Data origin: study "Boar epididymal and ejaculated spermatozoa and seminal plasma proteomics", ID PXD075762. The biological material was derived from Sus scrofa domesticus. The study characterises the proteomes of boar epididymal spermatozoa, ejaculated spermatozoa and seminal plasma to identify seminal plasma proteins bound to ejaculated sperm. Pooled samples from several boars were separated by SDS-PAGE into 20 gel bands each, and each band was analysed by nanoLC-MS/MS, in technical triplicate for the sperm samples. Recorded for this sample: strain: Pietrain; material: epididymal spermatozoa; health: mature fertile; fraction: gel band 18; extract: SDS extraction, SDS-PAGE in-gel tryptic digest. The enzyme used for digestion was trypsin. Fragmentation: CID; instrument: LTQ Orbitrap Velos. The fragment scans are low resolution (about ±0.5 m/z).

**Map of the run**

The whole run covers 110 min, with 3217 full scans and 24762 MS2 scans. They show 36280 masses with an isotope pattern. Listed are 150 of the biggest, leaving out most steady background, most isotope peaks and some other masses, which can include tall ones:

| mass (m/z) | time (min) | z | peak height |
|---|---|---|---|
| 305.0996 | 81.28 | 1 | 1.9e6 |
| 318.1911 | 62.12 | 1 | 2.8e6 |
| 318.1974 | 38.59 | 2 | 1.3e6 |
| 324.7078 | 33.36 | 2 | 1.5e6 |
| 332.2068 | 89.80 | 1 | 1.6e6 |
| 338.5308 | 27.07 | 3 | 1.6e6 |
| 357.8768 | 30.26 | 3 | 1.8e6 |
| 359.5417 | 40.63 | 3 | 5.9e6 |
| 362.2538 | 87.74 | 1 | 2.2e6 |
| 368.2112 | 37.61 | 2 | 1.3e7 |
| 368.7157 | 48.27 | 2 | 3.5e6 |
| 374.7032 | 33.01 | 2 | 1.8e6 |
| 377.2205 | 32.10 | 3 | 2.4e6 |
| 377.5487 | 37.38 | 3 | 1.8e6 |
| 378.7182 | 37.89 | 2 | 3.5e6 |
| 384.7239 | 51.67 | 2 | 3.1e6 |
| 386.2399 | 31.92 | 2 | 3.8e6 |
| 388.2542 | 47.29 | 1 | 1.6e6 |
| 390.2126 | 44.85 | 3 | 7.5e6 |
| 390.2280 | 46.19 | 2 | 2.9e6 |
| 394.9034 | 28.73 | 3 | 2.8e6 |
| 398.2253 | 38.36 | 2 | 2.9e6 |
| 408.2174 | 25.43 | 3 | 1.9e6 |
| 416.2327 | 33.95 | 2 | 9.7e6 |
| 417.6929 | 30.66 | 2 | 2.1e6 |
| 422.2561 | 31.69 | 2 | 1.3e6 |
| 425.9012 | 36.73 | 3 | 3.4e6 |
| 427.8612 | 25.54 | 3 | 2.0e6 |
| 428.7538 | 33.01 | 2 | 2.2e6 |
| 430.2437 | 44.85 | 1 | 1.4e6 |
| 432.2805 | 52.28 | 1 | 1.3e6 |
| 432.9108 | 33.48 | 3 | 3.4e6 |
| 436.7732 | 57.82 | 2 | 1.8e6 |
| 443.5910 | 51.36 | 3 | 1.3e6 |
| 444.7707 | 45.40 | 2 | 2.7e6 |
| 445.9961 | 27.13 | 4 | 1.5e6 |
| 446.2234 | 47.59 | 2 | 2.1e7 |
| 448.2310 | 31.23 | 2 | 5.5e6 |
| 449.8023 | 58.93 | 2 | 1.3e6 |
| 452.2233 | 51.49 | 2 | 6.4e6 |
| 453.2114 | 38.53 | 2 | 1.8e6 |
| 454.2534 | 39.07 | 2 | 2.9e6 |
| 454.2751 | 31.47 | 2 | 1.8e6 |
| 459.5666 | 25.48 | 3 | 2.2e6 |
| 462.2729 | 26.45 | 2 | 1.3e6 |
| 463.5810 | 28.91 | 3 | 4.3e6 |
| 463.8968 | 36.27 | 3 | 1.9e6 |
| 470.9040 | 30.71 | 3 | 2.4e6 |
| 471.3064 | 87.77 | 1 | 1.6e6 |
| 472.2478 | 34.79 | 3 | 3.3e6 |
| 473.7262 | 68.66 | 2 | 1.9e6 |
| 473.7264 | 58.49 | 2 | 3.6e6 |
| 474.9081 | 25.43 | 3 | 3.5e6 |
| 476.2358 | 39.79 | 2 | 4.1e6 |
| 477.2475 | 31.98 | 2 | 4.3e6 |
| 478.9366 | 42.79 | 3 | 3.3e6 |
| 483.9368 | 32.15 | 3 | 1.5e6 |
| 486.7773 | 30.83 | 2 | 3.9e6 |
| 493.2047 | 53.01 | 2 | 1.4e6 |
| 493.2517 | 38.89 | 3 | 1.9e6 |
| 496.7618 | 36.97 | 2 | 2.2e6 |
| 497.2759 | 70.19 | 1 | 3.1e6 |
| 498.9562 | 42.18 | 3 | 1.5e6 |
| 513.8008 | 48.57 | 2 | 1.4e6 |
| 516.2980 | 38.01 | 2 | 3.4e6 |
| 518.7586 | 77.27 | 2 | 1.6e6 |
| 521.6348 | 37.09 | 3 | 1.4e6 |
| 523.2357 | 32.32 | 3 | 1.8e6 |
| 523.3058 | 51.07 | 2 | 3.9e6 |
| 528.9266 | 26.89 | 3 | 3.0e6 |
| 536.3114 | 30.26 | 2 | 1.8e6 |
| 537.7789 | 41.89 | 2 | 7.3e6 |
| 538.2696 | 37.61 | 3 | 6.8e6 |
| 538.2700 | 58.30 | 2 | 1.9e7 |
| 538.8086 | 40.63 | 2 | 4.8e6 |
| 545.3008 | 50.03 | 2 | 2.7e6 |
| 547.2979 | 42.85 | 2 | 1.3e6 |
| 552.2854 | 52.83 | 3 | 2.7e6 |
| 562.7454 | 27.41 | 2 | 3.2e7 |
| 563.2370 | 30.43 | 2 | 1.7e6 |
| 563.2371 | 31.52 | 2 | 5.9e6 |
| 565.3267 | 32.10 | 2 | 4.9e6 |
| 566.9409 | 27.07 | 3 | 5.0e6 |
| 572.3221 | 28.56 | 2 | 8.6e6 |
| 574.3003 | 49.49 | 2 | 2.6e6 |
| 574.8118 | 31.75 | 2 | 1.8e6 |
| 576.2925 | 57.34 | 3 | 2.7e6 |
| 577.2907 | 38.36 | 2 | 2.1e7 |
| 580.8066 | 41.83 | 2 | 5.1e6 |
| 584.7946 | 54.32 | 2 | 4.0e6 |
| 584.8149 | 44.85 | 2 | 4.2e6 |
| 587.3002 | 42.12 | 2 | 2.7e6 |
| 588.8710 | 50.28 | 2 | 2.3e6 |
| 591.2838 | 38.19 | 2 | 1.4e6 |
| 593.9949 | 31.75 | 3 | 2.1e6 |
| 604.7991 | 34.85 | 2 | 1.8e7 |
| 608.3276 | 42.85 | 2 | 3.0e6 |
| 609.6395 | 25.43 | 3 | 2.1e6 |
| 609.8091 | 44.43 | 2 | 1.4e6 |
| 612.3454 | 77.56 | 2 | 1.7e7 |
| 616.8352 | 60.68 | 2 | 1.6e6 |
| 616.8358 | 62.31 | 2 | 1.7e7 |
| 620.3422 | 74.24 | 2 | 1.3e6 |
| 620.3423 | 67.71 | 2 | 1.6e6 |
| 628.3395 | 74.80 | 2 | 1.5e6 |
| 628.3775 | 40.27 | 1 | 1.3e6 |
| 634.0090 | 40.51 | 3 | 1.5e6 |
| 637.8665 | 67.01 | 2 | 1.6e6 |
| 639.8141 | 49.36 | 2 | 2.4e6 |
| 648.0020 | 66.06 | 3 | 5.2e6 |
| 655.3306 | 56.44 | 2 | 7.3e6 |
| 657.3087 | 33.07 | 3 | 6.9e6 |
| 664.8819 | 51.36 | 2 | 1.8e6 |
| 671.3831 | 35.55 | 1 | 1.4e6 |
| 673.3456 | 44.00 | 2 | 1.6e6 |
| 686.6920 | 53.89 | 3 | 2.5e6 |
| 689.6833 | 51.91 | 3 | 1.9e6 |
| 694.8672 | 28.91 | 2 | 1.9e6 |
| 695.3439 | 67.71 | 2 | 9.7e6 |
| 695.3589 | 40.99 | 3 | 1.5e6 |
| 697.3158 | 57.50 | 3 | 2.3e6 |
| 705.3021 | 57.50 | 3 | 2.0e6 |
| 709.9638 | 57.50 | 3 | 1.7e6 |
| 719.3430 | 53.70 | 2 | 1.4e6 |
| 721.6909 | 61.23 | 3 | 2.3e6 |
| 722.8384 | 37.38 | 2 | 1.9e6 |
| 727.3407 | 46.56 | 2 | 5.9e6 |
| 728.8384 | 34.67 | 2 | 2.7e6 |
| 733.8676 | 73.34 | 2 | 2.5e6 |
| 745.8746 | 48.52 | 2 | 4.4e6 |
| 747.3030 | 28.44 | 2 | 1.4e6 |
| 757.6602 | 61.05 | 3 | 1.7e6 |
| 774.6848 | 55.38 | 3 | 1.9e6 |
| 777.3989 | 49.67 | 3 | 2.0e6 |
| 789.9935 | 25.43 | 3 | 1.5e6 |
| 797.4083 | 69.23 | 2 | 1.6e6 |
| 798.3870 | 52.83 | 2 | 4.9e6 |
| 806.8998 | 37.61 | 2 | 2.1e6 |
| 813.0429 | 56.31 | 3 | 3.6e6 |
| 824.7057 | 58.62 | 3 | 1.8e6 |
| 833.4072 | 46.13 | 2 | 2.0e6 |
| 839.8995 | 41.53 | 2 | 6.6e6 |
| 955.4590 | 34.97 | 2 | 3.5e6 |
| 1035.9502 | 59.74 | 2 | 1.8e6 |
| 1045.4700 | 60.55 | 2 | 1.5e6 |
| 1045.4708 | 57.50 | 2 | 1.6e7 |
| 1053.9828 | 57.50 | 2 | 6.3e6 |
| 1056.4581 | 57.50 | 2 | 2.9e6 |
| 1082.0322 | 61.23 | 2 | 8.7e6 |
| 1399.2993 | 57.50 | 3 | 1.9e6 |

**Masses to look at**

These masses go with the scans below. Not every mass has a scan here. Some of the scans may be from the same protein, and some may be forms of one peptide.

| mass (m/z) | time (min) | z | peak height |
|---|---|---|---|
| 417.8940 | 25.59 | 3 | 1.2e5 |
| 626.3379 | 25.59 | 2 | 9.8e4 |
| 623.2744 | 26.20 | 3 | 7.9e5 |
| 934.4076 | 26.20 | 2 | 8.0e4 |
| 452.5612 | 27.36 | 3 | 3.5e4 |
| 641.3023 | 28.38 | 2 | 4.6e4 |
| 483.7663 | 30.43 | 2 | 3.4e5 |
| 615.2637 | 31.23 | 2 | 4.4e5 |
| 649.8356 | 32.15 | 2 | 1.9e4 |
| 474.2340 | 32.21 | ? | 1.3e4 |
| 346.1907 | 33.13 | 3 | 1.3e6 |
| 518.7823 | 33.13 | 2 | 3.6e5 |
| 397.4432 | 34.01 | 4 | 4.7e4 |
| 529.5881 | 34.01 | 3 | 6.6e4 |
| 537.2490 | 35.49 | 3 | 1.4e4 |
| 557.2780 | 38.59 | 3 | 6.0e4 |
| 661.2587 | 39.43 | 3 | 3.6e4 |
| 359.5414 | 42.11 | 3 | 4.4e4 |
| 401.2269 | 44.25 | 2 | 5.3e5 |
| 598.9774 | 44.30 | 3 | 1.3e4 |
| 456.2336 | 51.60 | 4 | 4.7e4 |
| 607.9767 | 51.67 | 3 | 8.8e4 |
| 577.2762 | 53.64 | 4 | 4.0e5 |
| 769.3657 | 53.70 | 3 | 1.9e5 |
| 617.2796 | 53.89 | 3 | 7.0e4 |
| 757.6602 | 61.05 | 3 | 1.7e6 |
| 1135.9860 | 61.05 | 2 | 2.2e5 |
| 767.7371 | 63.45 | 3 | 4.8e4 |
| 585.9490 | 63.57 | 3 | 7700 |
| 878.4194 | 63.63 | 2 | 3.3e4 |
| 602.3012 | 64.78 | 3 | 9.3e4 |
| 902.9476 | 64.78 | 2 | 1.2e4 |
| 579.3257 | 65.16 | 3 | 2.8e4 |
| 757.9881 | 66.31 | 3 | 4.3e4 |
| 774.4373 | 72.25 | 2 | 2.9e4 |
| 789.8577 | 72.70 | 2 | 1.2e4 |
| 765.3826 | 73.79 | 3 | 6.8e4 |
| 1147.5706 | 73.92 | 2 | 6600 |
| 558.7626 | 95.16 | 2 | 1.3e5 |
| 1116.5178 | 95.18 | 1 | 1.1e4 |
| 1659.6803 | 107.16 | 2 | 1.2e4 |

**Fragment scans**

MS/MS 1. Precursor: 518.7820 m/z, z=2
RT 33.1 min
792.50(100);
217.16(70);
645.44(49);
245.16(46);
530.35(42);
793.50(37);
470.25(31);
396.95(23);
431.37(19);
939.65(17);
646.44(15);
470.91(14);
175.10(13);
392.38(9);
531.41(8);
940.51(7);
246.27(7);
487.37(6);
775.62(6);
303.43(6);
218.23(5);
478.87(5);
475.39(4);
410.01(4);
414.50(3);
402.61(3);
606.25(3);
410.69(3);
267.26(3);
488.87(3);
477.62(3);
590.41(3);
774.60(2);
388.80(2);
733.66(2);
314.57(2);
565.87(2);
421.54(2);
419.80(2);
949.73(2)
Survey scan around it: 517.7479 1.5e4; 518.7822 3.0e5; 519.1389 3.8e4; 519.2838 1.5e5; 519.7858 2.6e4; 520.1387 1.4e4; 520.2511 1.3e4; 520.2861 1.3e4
What each peak is: 792.50 y6 | 217.16 a2 | 645.44 y5 | 245.16 b2 | 530.35 y4 | 793.50 y6 iso1 | 470.25 y7++ | 396.95 y6++ | 431.37 y3 | 939.65 y7 | 646.44 y5 iso1 | 175.10 y1 | 392.38 b3 | 531.41 y4 iso1 | 940.51 y7 iso1 | 775.62 y6-NH3 | 303.43 y2 | 606.25 b5 | 774.60 y6-H2O
Best match: PFFDVQKR 99%
Protein: NADH dehydrogenase [ubiquinone] iron-sulfur protein 5 (NDUFS5, A0A4X1VX77)

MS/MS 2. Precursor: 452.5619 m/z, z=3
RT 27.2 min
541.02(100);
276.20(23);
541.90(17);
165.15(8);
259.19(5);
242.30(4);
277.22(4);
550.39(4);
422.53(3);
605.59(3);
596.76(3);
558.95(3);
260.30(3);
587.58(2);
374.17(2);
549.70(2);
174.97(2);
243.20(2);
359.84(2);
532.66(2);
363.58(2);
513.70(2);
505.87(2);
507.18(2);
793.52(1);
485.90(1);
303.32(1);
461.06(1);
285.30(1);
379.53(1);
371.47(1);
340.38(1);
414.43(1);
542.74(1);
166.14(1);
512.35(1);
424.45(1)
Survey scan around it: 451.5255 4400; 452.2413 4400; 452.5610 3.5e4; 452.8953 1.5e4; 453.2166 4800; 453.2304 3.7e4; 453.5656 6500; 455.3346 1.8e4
What each peak is: 541.02 y9++ or b9++ | 276.20 b2 or y2
Best match: M[+15.9949]QSNKTFNLEK 20%; else MKPGEEWHGKR at M+1 10%; else something else 70%
Another sequence also explains some of the peaks.
Protein: Non-POU domain-containing octamer-binding protein (A0A8D0YYW2), if the peptide is right

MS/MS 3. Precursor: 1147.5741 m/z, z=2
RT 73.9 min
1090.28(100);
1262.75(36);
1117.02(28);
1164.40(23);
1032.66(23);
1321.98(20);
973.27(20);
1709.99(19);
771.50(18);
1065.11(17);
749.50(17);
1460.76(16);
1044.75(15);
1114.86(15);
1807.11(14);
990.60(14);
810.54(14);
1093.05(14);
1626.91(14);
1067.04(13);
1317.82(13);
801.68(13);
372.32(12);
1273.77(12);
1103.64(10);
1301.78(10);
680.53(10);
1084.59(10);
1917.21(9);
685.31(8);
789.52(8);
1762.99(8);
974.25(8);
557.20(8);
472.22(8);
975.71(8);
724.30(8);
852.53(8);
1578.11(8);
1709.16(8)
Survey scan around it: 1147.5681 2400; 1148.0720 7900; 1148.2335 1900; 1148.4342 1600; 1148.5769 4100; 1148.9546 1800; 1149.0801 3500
What each peak is: 1090.28 y20++ | 1262.75 y12 | 1032.66 b9 | 1460.76 y14 | 1273.77 a12 | 1103.64 a10 | 1301.78 b12 | 472.22 b4 | 1709.16 y16
Best match: DRAENTFVVVGITSWGVGC[+57.0215]AR 90%
Protein: Acrosin (ACR, P08001)

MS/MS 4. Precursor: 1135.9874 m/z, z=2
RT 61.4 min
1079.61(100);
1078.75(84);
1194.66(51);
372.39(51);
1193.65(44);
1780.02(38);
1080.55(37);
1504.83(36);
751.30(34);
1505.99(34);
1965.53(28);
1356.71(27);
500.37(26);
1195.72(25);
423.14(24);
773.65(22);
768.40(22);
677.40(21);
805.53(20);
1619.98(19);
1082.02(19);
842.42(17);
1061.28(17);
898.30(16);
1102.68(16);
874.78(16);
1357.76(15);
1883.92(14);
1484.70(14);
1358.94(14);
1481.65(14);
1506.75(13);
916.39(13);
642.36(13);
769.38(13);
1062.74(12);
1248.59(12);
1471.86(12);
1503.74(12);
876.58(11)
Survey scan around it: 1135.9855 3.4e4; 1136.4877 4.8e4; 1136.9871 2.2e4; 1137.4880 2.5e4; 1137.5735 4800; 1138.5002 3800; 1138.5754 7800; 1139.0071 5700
What each peak is: 1078.75 y9 | 372.39 y3 | 1193.65 y10 or b9 | 751.30 b6-NH3 | 1356.71 y11 | 500.37 y4 | 773.65 y6 | 768.40 b6 | 898.30 b7-NH3 | 874.78 y7 | 1357.76 y11 iso1 | 1481.65 b12-NH3 | 769.38 b6 iso1 | 1062.74 y17++ | 1503.74 y12
Best match: FC[+57.0215]NAC[+57.0215]DFYDGFTC[+57.0215]LKPQK 99%
Protein: Uncharacterized protein (A0A8D1DL90)

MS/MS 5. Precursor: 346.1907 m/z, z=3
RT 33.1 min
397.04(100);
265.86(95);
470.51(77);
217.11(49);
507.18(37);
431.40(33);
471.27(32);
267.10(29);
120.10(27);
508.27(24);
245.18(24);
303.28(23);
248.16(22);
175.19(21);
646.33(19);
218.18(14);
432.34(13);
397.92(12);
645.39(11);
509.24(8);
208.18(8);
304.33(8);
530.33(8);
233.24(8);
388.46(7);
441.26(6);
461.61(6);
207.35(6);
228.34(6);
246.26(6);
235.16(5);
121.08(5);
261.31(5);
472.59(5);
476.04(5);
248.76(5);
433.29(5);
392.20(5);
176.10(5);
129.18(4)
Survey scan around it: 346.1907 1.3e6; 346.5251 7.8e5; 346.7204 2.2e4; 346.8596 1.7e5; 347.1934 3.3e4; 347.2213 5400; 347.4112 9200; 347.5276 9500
Same neutral mass as scan 1, at another charge and at about the same time. Shared peaks include scan 1's b3, y1, y2, y3, y4, y5, y6++ and y7++.
What each peak is: 397.04 y6++ | 265.86 y4++ | 470.51 y7++ | 217.11 a2 | 507.18 b4 | 431.40 y3 | 120.10 imm(F) | 245.18 b2 | 303.28 y2 | 175.19 y1 | 432.34 y3 iso1 | 645.39 y5 | 530.33 y4 | 392.20 b3
Best match: PFFDVQKR 99%
Protein: NADH dehydrogenase [ubiquinone] iron-sulfur protein 5 (NDUFS5, A0A4X1VX77)

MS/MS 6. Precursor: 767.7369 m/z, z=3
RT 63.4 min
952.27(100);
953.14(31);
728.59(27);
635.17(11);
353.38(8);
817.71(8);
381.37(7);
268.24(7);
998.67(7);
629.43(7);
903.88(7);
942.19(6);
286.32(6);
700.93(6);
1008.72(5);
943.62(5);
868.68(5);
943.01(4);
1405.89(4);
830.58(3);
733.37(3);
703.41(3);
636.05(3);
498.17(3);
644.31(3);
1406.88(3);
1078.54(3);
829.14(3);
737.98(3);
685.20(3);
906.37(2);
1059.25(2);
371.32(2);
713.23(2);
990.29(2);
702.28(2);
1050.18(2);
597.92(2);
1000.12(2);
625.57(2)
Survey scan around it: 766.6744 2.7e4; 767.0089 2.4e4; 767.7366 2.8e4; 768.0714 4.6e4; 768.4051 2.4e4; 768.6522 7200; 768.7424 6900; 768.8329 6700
What each peak is: 952.27 y17++ | 635.17 y17+++ | 817.71 y14++ | 381.37 b4-H2O | 268.24 b3-H2O | 903.88 y16++ | 1008.72 y18++ | 1405.89 y12 | 830.58 y7 | 703.41 y12++ | 1406.88 y12 iso1 | 1059.25 y19++ | 1050.18 y19-H2O++
Best match: LATLPATLDPAEYDISPETRK 90%
Protein: NADH dehydrogenase [ubiquinone] 1 beta subcomplex subunit 4 (NDUFB4, A0A8D1I4J9)

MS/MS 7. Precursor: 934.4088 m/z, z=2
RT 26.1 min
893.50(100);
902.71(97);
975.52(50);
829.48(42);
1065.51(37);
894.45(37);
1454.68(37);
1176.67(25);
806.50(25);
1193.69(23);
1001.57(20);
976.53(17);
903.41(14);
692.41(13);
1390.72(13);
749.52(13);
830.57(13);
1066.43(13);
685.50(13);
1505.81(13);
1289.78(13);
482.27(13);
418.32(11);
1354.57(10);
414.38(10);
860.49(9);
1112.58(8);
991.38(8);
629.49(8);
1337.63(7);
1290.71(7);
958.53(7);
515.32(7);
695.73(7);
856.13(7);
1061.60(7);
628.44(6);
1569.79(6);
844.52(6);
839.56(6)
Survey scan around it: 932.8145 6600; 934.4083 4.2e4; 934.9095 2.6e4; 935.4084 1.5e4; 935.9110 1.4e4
What each peak is: 893.50 y8 | 975.52 b9 | 1065.51 y10 | 894.45 y8 iso1 | 1454.68 y13 | 1176.67 b12 | 806.50 y7 | 1193.69 y11 | 976.53 b9 iso1 | 692.41 y5 | 749.52 y6 | 1066.43 y10 iso1 | 1505.81 a15 | 482.27 y3 | 414.38 b4 | 860.49 b8 | 958.53 b9-NH3 | 515.32 b5 | 628.44 b13-H2O++ | 1569.79 y14
Best match: GKIDTC[+57.0215]QGDSGGPLM[+15.9949]C[+57.0215]R 99%
Protein: Acrosin (ACR, P08001)

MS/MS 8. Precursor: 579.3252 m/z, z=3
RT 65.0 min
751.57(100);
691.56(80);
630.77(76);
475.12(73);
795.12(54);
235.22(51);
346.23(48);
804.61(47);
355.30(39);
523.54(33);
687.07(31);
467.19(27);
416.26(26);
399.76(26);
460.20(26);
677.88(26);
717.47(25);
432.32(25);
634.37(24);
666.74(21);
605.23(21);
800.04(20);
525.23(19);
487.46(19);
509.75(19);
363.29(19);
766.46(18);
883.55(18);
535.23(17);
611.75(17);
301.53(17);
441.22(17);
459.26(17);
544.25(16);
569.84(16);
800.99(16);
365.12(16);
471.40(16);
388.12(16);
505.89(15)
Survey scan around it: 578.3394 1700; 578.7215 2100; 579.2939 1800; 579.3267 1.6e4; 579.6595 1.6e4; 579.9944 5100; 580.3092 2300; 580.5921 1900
What each peak is: 751.57 y14++ | 691.56 y7 | 630.77 y12++ | 795.12 y15++ | 235.22 b2 | 346.23 b3-H2O or y7++ | 804.61 y8 | 523.54 b9++ | 687.07 y13++ | 467.19 y9++ or b8++ | 416.26 y4 | 634.37 y6 | 487.46 y5 | 459.26 b4-H2O
Best match: FSELTPEKLGFAGLVK 99%
Protein: T-complex protein 1 subunit epsilon (A0A8D1CTH2)

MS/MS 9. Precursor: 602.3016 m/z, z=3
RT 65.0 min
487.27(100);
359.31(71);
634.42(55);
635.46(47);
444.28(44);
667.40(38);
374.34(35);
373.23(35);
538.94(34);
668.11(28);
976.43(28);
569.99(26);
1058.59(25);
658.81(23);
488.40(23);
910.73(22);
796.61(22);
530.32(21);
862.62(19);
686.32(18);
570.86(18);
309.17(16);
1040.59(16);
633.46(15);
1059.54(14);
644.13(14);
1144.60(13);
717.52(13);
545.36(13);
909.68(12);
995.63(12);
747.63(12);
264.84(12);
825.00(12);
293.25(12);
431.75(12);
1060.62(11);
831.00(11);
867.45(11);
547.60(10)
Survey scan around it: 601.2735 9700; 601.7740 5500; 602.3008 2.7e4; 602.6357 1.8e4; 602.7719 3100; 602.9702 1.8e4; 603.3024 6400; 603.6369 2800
What each peak is: 487.27 y4 | 359.31 y3 | 634.42 y5 | 444.28 a4 | 667.40 y11++ | 374.34 y6++ | 373.23 b3 | 538.94 y9++ | 1058.59 b9 | 862.62 y7 | 1040.59 b9-H2O | 1059.54 b9 iso1 | 747.63 y6 | 431.75 y7++
Best match: C[+39.9949]NDVEKTLDIFKSPR 85%; else something else 15%
Protein: Uncharacterized protein (A0A8D1DL90)

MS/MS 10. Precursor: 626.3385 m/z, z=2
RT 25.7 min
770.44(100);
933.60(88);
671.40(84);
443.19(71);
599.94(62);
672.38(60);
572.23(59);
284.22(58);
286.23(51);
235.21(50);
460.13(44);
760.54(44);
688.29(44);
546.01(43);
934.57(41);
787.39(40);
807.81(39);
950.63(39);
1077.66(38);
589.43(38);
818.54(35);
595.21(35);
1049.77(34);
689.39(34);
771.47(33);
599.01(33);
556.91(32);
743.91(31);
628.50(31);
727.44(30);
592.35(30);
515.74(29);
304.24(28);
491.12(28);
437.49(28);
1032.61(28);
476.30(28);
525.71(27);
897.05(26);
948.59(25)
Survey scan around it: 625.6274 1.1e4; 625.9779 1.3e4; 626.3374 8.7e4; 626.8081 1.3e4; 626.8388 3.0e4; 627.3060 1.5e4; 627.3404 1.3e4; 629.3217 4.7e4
What each peak is: 284.22 b3-H2O | 460.13 y3 | 688.29 y5 | 787.39 y6 | 950.63 y7 | 1077.66 b9 | 589.43 y4 | 1049.77 y8 | 304.24 y2 | 437.49 a4 | 1032.61 y8-NH3 | 525.71 y8++ | 948.59 b8
Best match: TTVYVVERER 99%
Protein: Cysteine-rich and transmembrane domain-containing protein 1 (CYSTM1, A0A4X1SDG5)

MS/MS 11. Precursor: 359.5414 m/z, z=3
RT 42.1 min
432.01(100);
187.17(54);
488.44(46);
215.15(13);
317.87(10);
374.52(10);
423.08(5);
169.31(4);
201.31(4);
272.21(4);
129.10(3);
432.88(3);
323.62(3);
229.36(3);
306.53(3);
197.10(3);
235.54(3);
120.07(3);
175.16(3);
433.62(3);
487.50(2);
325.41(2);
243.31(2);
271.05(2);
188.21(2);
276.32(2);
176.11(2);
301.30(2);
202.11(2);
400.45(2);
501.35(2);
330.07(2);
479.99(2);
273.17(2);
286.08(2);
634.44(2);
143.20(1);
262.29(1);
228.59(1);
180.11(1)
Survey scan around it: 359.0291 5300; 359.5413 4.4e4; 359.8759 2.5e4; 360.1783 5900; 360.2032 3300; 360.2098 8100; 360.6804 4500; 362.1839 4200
Relative to scan 9, the neutral mass is about 728.28 Da lighter. Shared peaks include scan 9's y4, y6++ and y7++.
What each peak is: 432.01 y7++ | 187.17 a2 | 488.44 y8++ | 215.15 b2 | 317.87 y5++ | 374.52 y6++ | 272.21 y2 | 197.10 b2-H2O | 120.07 imm(F) | 175.16 y1 | 487.50 y4
Best match: TLDIFKSPR 99%
Protein: Uncharacterized protein (A0A8D1DL90)

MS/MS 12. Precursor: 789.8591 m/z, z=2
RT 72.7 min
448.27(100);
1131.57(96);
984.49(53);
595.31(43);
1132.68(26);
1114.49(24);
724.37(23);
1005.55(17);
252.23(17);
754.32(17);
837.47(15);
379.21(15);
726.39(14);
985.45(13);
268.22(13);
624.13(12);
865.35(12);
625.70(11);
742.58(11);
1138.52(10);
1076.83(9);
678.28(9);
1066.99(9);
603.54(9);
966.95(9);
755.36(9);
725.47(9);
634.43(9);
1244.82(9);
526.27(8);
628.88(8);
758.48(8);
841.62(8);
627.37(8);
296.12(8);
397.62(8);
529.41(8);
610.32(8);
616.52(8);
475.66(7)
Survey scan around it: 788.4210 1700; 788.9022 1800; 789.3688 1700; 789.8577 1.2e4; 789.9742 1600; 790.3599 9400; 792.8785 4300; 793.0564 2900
What each peak is: 448.27 y4 | 1131.57 b9 | 984.49 b8 | 595.31 y5 | 1132.68 b9 iso1 | 1114.49 b9-NH3 | 724.37 b6 | 837.47 b7 | 985.45 b8 iso1 | 725.47 b6 iso1 | 610.32 b5
Best match: SC[+57.0215]SKFNLFFPTAC[+57.0215] 99%
Protein: Uncharacterized protein (A0A8D1DL90)

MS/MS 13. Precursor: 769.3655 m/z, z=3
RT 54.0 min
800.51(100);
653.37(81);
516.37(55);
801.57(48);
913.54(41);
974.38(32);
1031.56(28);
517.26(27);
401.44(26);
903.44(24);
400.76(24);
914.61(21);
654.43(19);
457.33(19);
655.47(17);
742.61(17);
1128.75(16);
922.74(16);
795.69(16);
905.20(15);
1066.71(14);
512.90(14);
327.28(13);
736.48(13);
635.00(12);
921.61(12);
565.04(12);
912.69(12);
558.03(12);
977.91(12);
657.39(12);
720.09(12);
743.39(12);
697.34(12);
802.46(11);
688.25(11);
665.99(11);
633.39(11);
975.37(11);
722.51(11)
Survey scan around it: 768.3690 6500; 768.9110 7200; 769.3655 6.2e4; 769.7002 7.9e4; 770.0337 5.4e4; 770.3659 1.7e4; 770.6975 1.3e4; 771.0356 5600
What each peak is: 800.51 y6 | 653.37 y5 | 516.37 y4 | 801.57 y6 iso1 | 913.54 y7 | 974.38 b8 | 1031.56 b9 | 401.44 y3 | 903.44 b7 | 400.76 y6++ | 914.61 y7 iso1 | 654.43 y5 iso1 | 457.33 y7++ | 1128.75 y9 | 1066.71 b18++ | 327.28 y5++ | 565.04 y9++ | 697.34 b12++ | 633.39 b11++ | 975.37 b8 iso1
Best match: LSC[+57.0215]RPC[+57.0215]EAGM[+15.9949]SQLFHDLLR 99%
Protein: Uncharacterized protein (A0A8D1DL90)

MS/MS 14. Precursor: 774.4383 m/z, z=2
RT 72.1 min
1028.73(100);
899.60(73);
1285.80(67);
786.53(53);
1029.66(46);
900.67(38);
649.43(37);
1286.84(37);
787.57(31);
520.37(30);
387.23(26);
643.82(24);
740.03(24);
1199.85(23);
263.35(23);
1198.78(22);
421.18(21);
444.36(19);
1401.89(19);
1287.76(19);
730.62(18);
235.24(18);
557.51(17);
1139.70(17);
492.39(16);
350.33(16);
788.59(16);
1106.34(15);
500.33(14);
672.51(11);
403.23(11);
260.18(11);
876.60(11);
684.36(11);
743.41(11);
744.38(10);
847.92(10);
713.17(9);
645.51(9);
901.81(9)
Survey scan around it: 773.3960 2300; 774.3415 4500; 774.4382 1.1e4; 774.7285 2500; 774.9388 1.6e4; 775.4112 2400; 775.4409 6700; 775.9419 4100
What each peak is: 1028.73 y9 | 899.60 y8 | 1285.80 y12 | 786.53 y7 | 1029.66 y9 iso1 | 900.67 y8 iso1 | 649.43 b6 | 1286.84 y12 iso1 | 787.57 y7 iso1 | 520.37 b5 | 263.35 b2 | 1198.78 y11 | 444.36 y4 | 1401.89 b13 | 235.24 a2 | 557.51 y5 | 492.39 a5 | 350.33 b3 | 672.51 y6 | 260.18 y2 | 876.60 b8
Best match: YVSGLEINDIALIK 99%
Protein: Acrosin (ACR, P08001)

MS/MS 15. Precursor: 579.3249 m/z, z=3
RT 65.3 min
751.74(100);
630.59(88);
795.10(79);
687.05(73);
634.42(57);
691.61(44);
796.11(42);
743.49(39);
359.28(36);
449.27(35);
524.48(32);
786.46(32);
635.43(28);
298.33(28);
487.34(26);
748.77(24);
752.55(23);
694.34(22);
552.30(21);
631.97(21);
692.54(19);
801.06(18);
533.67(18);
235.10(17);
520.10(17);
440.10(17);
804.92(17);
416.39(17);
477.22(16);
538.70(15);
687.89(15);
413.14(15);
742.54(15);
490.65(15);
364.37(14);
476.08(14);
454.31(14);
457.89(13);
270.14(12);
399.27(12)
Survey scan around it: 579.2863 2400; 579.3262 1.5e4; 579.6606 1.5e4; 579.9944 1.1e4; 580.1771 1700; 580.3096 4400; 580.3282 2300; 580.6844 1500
Same precursor as scan 8 and at about the same time. The peaks in common include scan 8's y4, y5, y6, y7, y12++, y13++, y14++ and y15++.
What each peak is: 751.74 y14++ | 630.59 y12++ | 795.10 y15++ | 687.05 y13++ | 634.42 y6 | 691.61 y7 | 359.28 y3 | 635.43 y6 iso1 | 487.34 y5 | 692.54 y7 iso1 | 235.10 b2 | 416.39 y4 | 477.22 b4 | 457.89 b8-H2O++ or y9-H2O++ | 399.27 y4-NH3
Best match: FSELTPEKLGFAGLVK 99%
Protein: T-complex protein 1 subunit epsilon (A0A8D1CTH2)

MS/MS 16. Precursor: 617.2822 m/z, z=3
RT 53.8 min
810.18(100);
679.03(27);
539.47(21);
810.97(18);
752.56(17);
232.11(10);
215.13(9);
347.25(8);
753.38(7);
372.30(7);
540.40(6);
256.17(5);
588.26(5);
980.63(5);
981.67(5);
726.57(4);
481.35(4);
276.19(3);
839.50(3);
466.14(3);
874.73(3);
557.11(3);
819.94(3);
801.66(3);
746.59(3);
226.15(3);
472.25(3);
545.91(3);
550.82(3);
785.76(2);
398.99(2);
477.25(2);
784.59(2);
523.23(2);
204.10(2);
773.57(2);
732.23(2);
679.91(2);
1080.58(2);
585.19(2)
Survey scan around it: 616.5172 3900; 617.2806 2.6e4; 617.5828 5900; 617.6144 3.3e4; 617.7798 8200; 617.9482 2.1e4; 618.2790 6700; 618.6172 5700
Against scan 4, this peptide measures about 421.14 Da lighter. Shared peaks include scan 4's y3, y6 and y7. Moved by the same mass: that scan's b6 to 347.25 (b3 here).
What each peak is: 810.18 y13++ | 679.03 y11++ | 539.47 b9++ | 752.56 y12++ | 232.11 b2 | 215.13 b2-NH3 | 347.25 b3 | 372.30 y3 | 874.73 y7 | 204.10 a2 | 773.57 y6
Best match: AC[+57.0215]DFYDGFTC[+57.0215]LKPQK 99%
Protein: Uncharacterized protein (A0A8D1DL90)

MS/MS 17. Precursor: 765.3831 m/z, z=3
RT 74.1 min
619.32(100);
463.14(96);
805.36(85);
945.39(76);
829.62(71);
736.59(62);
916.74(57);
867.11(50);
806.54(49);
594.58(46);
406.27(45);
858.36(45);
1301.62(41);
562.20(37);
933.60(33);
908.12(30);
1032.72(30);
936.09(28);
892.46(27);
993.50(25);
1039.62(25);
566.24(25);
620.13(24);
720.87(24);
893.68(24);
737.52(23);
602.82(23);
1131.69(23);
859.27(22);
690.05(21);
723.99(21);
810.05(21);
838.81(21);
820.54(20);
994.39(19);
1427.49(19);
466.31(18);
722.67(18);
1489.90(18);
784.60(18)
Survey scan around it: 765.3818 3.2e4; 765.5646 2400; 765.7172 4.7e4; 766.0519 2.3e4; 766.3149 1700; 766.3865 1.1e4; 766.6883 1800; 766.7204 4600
What each peak is: 619.32 y6 | 463.14 y4 | 805.36 y7 | 945.39 b18++ | 829.62 b15-H2O++ | 736.59 b14-H2O++ | 916.74 b17++ | 867.11 b16++ | 806.54 y7 iso1 | 594.58 b11++ | 406.27 y3 | 1301.62 b12 | 562.20 y5 | 933.60 b8 | 1032.72 b9 | 936.09 b18-H2O++ | 892.46 y8 | 993.50 y9 | 566.24 b10++ | 620.13 y6 iso1 | 1131.69 b10 | 838.81 b15++ | 994.39 y9 iso1 | 1489.90 b14
Best match: DRAENTFVVVGITSWGVGC[+57.0215]AR 99%
Protein: Acrosin (ACR, P08001)

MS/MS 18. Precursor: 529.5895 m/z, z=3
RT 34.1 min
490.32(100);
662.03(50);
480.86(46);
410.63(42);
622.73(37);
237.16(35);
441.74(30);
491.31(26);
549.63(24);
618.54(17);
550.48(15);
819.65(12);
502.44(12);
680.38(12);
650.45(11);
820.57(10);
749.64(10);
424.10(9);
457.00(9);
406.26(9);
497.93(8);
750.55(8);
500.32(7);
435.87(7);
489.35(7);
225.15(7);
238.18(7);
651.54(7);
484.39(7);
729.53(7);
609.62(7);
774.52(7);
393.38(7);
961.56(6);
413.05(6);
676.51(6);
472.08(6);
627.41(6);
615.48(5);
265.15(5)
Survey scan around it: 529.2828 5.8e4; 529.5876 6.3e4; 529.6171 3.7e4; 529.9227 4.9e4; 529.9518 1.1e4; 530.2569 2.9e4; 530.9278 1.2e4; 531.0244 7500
What each peak is: 490.32 y4 | 662.03 y11++ | 480.86 b8++ | 237.16 a2 | 441.74 y11+++ | 491.31 y4 iso1 | 549.63 b9++ or y9++ | 618.54 y10++ | 457.00 y7++ | 489.35 b4 | 774.52 b7 | 393.38 y3 | 627.41 y5 | 265.15 b2
Best match: TYSHGEVWHPAFR 99%
Protein: Chordin-like protein 2 isoform 1 (A0A480JPF6)

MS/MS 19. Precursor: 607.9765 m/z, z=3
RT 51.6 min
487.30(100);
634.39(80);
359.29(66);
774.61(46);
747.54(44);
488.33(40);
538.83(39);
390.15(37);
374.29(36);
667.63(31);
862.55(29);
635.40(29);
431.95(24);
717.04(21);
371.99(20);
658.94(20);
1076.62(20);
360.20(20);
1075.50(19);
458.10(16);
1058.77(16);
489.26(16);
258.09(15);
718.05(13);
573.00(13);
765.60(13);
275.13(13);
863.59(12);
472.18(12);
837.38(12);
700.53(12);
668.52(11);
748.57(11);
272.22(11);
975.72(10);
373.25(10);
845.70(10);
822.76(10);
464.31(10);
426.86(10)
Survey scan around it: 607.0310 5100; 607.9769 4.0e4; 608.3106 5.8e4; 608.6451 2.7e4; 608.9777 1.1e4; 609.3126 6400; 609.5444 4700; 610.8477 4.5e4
Compared with scan 9, this peptide measures about 17.02 Da heavier. Shared peaks include scan 9's y3, y4, y5, y6, y7, y7++ and y11++. Shifted by that mass: scan 9's b3 to 390.15, b9 to 1075.50.
What each peak is: 487.30 y4 | 634.39 y5 | 359.29 y3 | 774.61 y13++ | 747.54 y6 | 390.15 b3 | 667.63 y11++ | 862.55 y7 | 635.40 y5 iso1 | 431.95 y7++ | 717.04 y12++ | 1076.62 y9 | 360.20 y3 iso1 | 1075.50 b9 | 258.09 b2-NH3 | 765.60 y13-H2O++ | 275.13 b2 | 863.59 y7 iso1 | 748.57 y6 iso1 | 272.22 y2 | 975.72 y8
Best match: C[+57.0215]NDVEKTLDIFKSPR 99%
Protein: Uncharacterized protein (A0A8D1DL90)

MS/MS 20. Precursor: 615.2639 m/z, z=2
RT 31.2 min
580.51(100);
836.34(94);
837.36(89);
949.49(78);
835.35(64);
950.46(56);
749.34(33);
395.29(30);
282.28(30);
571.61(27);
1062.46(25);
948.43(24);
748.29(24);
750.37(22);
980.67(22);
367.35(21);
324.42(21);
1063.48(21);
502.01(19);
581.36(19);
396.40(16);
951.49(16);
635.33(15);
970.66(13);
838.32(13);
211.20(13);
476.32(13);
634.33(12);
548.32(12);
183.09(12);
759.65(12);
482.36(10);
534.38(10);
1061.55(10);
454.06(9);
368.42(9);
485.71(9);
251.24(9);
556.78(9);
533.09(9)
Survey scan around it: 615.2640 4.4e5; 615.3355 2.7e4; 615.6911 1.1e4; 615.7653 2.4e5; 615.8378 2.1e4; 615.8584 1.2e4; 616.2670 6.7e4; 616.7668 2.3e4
What each peak is: none
Best match: unassigned

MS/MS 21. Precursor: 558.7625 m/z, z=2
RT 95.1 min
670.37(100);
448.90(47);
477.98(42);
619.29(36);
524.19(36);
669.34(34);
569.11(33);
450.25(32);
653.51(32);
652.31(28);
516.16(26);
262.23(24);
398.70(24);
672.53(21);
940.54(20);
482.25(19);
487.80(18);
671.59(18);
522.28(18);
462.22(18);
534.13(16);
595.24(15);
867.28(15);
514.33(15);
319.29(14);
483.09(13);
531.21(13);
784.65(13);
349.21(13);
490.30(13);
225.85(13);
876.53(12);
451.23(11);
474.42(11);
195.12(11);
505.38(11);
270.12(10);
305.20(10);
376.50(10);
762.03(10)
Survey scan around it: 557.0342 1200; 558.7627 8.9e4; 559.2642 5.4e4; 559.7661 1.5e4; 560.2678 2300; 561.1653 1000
Relative to scan 12, the neutral mass is about 462.19 Da lighter. The peaks in common include scan 12's y5. Moved by the same mass: that scan's b6 to 262.23 (b2 here), b8 to 522.28 (b4 here), b9 to 669.34 (b5 here).
What each peak is: 669.34 b5 | 652.31 b5-NH3 | 262.23 b2 | 522.28 b4 | 595.24 y5
Best match: FNLFFPTAC[+57.0215] 65%; else something else 35%
Protein: Uncharacterized protein (A0A8D1DL90), if the peptide is right

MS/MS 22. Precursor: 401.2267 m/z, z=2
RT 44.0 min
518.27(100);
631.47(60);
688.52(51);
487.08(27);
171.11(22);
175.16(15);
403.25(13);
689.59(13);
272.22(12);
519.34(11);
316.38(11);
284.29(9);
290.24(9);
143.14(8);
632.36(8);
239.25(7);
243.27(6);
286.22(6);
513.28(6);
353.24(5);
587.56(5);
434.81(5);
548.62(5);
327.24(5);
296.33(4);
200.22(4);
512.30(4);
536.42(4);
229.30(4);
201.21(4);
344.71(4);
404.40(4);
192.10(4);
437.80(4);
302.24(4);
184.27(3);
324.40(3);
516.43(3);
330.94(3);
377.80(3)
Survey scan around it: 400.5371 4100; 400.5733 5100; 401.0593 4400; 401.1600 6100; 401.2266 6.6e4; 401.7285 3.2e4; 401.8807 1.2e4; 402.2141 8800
What each peak is: 518.27 y4 | 631.47 y5 | 688.52 y6 | 171.11 b2 | 175.16 y1 | 403.25 y3 | 689.59 y6 iso1 | 272.22 y2-H2O | 519.34 y4 iso1 | 316.38 y5++ | 284.29 b3 | 290.24 y2 | 143.14 a2 | 632.36 y5 iso1 | 512.30 b5 | 344.71 y6++ | 404.40 y3 iso1
Best match: LGLDLDR 99%
Protein: NADH dehydrogenase [ubiquinone] iron-sulfur protein 5 (NDUFS5, A0A4X1VX77)

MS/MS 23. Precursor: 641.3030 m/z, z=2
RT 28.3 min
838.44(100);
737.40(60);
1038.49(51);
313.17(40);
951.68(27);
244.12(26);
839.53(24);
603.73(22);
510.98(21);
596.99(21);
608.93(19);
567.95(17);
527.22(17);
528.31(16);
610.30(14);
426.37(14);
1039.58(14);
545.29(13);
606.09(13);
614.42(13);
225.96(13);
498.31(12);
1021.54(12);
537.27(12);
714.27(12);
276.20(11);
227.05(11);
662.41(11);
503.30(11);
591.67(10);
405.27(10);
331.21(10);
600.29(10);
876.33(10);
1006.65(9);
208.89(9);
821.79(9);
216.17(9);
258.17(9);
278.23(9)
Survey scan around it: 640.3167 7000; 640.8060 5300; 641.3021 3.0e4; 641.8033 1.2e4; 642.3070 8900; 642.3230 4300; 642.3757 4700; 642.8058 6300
What each peak is: 838.44 y7 | 737.40 y6 | 1038.49 y9 | 313.17 b3-H2O | 244.12 b2 | 839.53 y7 iso1 | 527.22 b5-H2O | 1039.58 y9 iso1 | 545.29 b5 | 1021.54 y9-NH3 | 276.20 y2 | 503.30 y4 | 331.21 b3 | 876.33 b8-NH3 | 216.17 a2 | 258.17 y2-H2O
Best match: NESLTSM[+15.9949]NLEK 99%
Protein: Protein FAM162A (FAM162A, A0A8D1MEG5)

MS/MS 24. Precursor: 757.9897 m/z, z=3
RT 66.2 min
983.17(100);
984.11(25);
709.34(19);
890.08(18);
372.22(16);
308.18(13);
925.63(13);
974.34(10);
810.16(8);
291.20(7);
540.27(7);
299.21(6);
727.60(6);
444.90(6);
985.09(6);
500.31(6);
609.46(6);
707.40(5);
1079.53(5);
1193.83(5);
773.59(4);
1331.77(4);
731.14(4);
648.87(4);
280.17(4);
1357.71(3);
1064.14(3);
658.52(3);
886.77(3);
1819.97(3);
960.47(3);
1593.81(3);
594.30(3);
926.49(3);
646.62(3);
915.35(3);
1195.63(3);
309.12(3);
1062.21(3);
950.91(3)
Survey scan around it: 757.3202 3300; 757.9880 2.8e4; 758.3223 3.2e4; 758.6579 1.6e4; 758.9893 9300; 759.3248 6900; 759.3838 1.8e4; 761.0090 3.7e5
What each peak is: none
Best match: no reliable match

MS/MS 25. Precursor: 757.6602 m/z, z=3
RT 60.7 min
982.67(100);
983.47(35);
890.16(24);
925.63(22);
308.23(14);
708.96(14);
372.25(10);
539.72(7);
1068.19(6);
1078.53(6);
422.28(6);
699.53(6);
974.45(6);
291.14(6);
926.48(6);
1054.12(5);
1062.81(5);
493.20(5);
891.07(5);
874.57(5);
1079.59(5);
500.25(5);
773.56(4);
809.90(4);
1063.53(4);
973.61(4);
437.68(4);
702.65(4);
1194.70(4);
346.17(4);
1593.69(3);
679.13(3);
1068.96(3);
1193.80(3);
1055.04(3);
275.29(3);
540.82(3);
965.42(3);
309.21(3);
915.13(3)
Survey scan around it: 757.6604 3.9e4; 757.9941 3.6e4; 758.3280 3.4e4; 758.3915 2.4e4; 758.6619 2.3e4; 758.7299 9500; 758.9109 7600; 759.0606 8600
Same neutral mass as scan 4, in a different charge state. The peaks in common include that scan's y3, y4, y6 and y7.
What each peak is: 982.67 y16++ | 890.16 y14++ | 925.63 y15++ | 308.23 b2 | 708.96 y17+++ | 372.25 y3 | 422.28 b3 | 699.53 b11++ | 493.20 b4 | 874.57 y7 | 500.25 y4 | 773.56 y6 | 809.90 y13++ | 973.61 y16-H2O++ | 679.13 y11++ | 1193.80 y10 | 275.29 y2
Best match: FC[+57.0215]NAC[+57.0215]DFYDGFTC[+57.0215]LKPQK 99%
Protein: Uncharacterized protein (A0A8D1DL90)

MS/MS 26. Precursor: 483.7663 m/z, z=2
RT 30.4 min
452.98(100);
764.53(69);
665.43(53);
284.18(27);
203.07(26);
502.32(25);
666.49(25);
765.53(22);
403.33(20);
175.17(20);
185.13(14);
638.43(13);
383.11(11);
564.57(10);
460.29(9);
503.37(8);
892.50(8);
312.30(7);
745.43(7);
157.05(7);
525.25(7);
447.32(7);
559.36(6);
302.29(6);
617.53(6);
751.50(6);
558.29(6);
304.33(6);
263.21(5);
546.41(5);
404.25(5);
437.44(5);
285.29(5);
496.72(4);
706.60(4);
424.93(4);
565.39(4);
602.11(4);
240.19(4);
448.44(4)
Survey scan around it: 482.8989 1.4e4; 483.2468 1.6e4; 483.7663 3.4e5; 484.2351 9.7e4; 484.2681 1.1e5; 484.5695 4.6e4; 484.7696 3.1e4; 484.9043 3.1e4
Compared with scan 10, the neutral mass is about 285.14 Da lighter. The peaks in common include that scan's y2. Moved by the same mass, divided by the ion's charge: that scan's y5 to 403.33 (y3 here), y6 to 502.32 (y4 here), y7 to 665.43 (y5 here), y8 to 764.53 (y6 here), y8++ to 383.11 (y6++ here).
What each peak is: 764.53 y6 | 665.43 y5 | 284.18 b3-H2O | 203.07 b2 | 502.32 y4 | 666.49 y5 iso1 | 765.53 y6 iso1 | 403.33 y3 | 175.17 y1 or a2 | 185.13 b2-H2O | 383.11 y6++ | 564.57 b5 | 503.37 y4 iso1 | 447.32 b4-H2O | 302.29 b3 | 304.33 y2 | 546.41 b5-H2O | 404.25 y3 iso1 | 565.39 b5 iso1
Best match: TTVYVVER 99%
Protein: Cysteine-rich and transmembrane domain-containing protein 1 (CYSTM1, A0A4X1SDG5)

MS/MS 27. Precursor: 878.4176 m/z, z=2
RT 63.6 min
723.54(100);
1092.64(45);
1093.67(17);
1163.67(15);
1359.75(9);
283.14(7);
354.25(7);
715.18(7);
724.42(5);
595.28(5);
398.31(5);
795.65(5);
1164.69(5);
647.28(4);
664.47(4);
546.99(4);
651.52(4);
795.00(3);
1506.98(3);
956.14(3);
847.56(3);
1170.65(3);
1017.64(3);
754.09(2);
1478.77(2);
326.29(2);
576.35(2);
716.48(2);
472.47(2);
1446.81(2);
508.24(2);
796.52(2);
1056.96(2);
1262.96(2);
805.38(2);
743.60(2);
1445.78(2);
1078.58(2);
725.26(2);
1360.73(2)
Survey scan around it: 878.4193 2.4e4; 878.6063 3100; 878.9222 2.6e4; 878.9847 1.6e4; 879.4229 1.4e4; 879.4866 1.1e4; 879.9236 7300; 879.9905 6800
What each peak is: 723.54 y14++ | 1092.64 y10 | 1093.67 y10 iso1 | 1163.67 y11 | 283.14 a2 | 595.28 y5 | 795.65 y7 | 1164.69 y11 iso1 | 647.28 b6-NH3 | 664.47 b6 | 546.99 y10++ | 576.35 b5-NH3 | 508.24 y4 | 796.52 y7 iso1
Best match: FYPGQAPSLAESFADR 99%
Protein: Mitochondrial chaperone BCS1 (BCS1L, A0A287AKM3)

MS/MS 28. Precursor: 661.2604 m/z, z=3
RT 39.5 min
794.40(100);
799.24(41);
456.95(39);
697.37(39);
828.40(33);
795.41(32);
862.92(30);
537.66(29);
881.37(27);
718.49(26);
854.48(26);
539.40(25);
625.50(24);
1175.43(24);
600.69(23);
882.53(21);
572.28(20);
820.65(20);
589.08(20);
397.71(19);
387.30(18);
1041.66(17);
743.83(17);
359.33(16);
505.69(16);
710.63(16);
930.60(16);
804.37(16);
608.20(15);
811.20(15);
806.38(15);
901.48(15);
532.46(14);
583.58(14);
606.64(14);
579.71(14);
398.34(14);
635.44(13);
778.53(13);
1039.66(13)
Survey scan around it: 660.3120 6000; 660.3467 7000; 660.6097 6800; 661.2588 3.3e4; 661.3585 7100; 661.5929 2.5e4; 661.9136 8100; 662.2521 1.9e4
What each peak is: none
Best match: unidentified

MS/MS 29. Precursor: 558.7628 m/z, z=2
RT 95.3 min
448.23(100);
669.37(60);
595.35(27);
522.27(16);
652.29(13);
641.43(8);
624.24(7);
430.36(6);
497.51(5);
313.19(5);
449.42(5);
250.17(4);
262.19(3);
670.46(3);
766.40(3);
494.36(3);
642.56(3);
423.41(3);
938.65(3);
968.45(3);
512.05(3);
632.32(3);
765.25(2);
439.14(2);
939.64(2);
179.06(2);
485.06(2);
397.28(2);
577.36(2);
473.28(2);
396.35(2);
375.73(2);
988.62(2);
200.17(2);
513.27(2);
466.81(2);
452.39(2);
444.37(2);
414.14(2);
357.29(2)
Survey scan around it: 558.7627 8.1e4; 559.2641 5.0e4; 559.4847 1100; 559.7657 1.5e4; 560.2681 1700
Relative to scan 12, the neutral mass is about 462.19 Da lighter. Recurring here: that scan's y4 and y5. Moved by the same mass: scan 12's b6 to 262.19 (b2 here), b8 to 522.27 (b4 here), b9 to 669.37 (b5 here).
What each peak is: 448.23 y4 | 669.37 b5 | 595.35 y5 | 522.27 b4 | 652.29 b5-NH3 | 641.43 a5 | 430.36 y4-H2O | 449.42 y4 iso1 | 250.17 y2 | 262.19 b2 | 670.46 b5 iso1 | 766.40 b6 | 494.36 a4 | 938.65 b8 | 179.06 y1 | 577.36 y5-H2O | 357.29 b3-H2O
Best match: FNLFFPTAC[+57.0215] 99%
Protein: Uncharacterized protein (A0A8D1DL90)

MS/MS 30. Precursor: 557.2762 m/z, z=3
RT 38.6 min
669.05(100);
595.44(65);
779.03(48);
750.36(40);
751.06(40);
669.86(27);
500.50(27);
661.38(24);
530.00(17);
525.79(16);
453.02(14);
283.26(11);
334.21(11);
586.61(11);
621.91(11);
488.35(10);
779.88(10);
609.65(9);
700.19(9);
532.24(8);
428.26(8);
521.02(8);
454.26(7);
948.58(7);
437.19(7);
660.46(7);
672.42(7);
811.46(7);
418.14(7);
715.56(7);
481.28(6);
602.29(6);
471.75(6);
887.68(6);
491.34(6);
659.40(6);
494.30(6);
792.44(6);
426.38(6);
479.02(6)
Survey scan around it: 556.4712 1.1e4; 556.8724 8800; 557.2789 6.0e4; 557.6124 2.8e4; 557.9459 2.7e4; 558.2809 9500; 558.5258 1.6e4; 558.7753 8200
What each peak is: 669.05 y11++ | 595.44 y10++ | 779.03 y13++ | 750.36 y12++ | 661.38 y5 | 530.00 y9-H2O++ | 334.21 b3 | 586.61 y10-H2O++ | 532.24 y4 | 948.58 y8 | 481.28 b4
Best match: LGYFLKTGEEDNQR 99%
Protein: SSD domain-containing protein (A0A8D0Z467)

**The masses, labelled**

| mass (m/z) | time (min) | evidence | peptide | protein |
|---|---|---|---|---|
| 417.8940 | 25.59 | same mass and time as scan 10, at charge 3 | TTVYVVERER | CYSTM1 |
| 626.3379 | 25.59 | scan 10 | TTVYVVERER | CYSTM1 |
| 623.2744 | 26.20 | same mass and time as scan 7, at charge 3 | GKIDTC[+57.0215]QGDSGGPLM[+15.9949]C[+57.0215]R | ACR |
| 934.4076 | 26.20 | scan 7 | GKIDTC[+57.0215]QGDSGGPLM[+15.9949]C[+57.0215]R | ACR |
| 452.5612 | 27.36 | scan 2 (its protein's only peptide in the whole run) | M[+15.9949]QSNKTFNLEK (only a guess) | Non-POU domain-containing octamer-binding protein (A0A8D0YYW2), if the peptide is right (rests on one peptide) |
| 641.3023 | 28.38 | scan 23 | NESLTSM[+15.9949]NLEK | FAM162A |
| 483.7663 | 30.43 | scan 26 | TTVYVVER | CYSTM1 |
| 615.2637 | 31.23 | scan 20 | unlabelled | - |
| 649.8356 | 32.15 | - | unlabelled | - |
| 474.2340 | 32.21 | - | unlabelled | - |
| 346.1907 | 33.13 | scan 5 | PFFDVQKR | NDUFS5 |
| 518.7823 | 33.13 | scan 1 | PFFDVQKR | NDUFS5 |
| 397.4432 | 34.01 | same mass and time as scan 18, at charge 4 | TYSHGEVWHPAFR | Chordin-like protein 2 isoform 1 (A0A480JPF6) |
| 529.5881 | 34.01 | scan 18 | TYSHGEVWHPAFR | Chordin-like protein 2 isoform 1 (A0A480JPF6) |
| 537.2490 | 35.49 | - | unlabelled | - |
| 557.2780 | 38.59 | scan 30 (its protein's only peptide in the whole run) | LGYFLKTGEEDNQR | SSD domain-containing protein (A0A8D0Z467) (rests on one peptide) |
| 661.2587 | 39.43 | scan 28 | unlabelled | - |
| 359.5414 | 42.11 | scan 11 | TLDIFKSPR | Uncharacterized protein (A0A8D1DL90) |
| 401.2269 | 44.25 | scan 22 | LGLDLDR | NDUFS5 |
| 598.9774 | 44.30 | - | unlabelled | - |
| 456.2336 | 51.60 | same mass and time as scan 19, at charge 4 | C[+57.0215]NDVEKTLDIFKSPR | Uncharacterized protein (A0A8D1DL90) |
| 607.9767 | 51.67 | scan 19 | C[+57.0215]NDVEKTLDIFKSPR | Uncharacterized protein (A0A8D1DL90) |
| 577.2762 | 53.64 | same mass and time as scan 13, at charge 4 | LSC[+57.0215]RPC[+57.0215]EAGM[+15.9949]SQLFHDLLR | Uncharacterized protein (A0A8D1DL90) |
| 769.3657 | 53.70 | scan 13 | LSC[+57.0215]RPC[+57.0215]EAGM[+15.9949]SQLFHDLLR | Uncharacterized protein (A0A8D1DL90) |
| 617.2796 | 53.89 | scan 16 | AC[+57.0215]DFYDGFTC[+57.0215]LKPQK | Uncharacterized protein (A0A8D1DL90) |
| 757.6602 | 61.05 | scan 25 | FC[+57.0215]NAC[+57.0215]DFYDGFTC[+57.0215]LKPQK | Uncharacterized protein (A0A8D1DL90) |
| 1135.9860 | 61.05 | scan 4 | FC[+57.0215]NAC[+57.0215]DFYDGFTC[+57.0215]LKPQK | Uncharacterized protein (A0A8D1DL90) |
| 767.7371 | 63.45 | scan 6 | LATLPATLDPAEYDISPETRK | NDUFB4 |
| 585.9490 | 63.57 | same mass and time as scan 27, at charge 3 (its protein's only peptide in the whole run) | FYPGQAPSLAESFADR | BCS1L (rests on one peptide) |
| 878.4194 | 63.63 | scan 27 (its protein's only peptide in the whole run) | FYPGQAPSLAESFADR | BCS1L (rests on one peptide) |
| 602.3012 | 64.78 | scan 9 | C[+39.9949]NDVEKTLDIFKSPR | Uncharacterized protein (A0A8D1DL90) |
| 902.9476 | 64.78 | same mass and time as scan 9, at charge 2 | C[+39.9949]NDVEKTLDIFKSPR | Uncharacterized protein (A0A8D1DL90) |
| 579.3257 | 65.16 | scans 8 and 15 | FSELTPEKLGFAGLVK | T-complex protein 1 subunit epsilon (A0A8D1CTH2) |
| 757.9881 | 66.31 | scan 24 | unlabelled | - |
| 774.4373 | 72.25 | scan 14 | YVSGLEINDIALIK | ACR |
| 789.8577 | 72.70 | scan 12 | SC[+57.0215]SKFNLFFPTAC[+57.0215] | Uncharacterized protein (A0A8D1DL90) |
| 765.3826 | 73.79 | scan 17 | DRAENTFVVVGITSWGVGC[+57.0215]AR | ACR |
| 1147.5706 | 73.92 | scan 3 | DRAENTFVVVGITSWGVGC[+57.0215]AR | ACR |
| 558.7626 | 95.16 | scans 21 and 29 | FNLFFPTAC[+57.0215] | Uncharacterized protein (A0A8D1DL90) |
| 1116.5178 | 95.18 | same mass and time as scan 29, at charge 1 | FNLFFPTAC[+57.0215] | Uncharacterized protein (A0A8D1DL90) |
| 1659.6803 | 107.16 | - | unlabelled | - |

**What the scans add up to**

- Scans 1, 5 and 22: 2 peptides of NADH dehydrogenase [ubiquinone] iron-sulfur protein 5 (NDUFS5, A0A4X1VX77). These scans cover residues 2-16 of its 106 residues.
- Scans 3, 7, 14 and 17: 3 peptides of Acrosin (ACR, P08001). These scans cover residues 132-145 and 229-266 of its 415 residues.
- Scans 4, 9, 11, 12, 13, 16, 19, 25 and 29: 7 peptides of Uncharacterized protein (A0A8D1DL90). These scans cover residues 175-205, 227-245 and 255-269 of its 269 residues. Scan 21 may belong here too.
- Scans 10 and 26: 2 peptides of Cysteine-rich and transmembrane domain-containing protein 1 (CYSTM1, A0A4X1SDG5). These scans cover residues 67-76 of its 104 residues.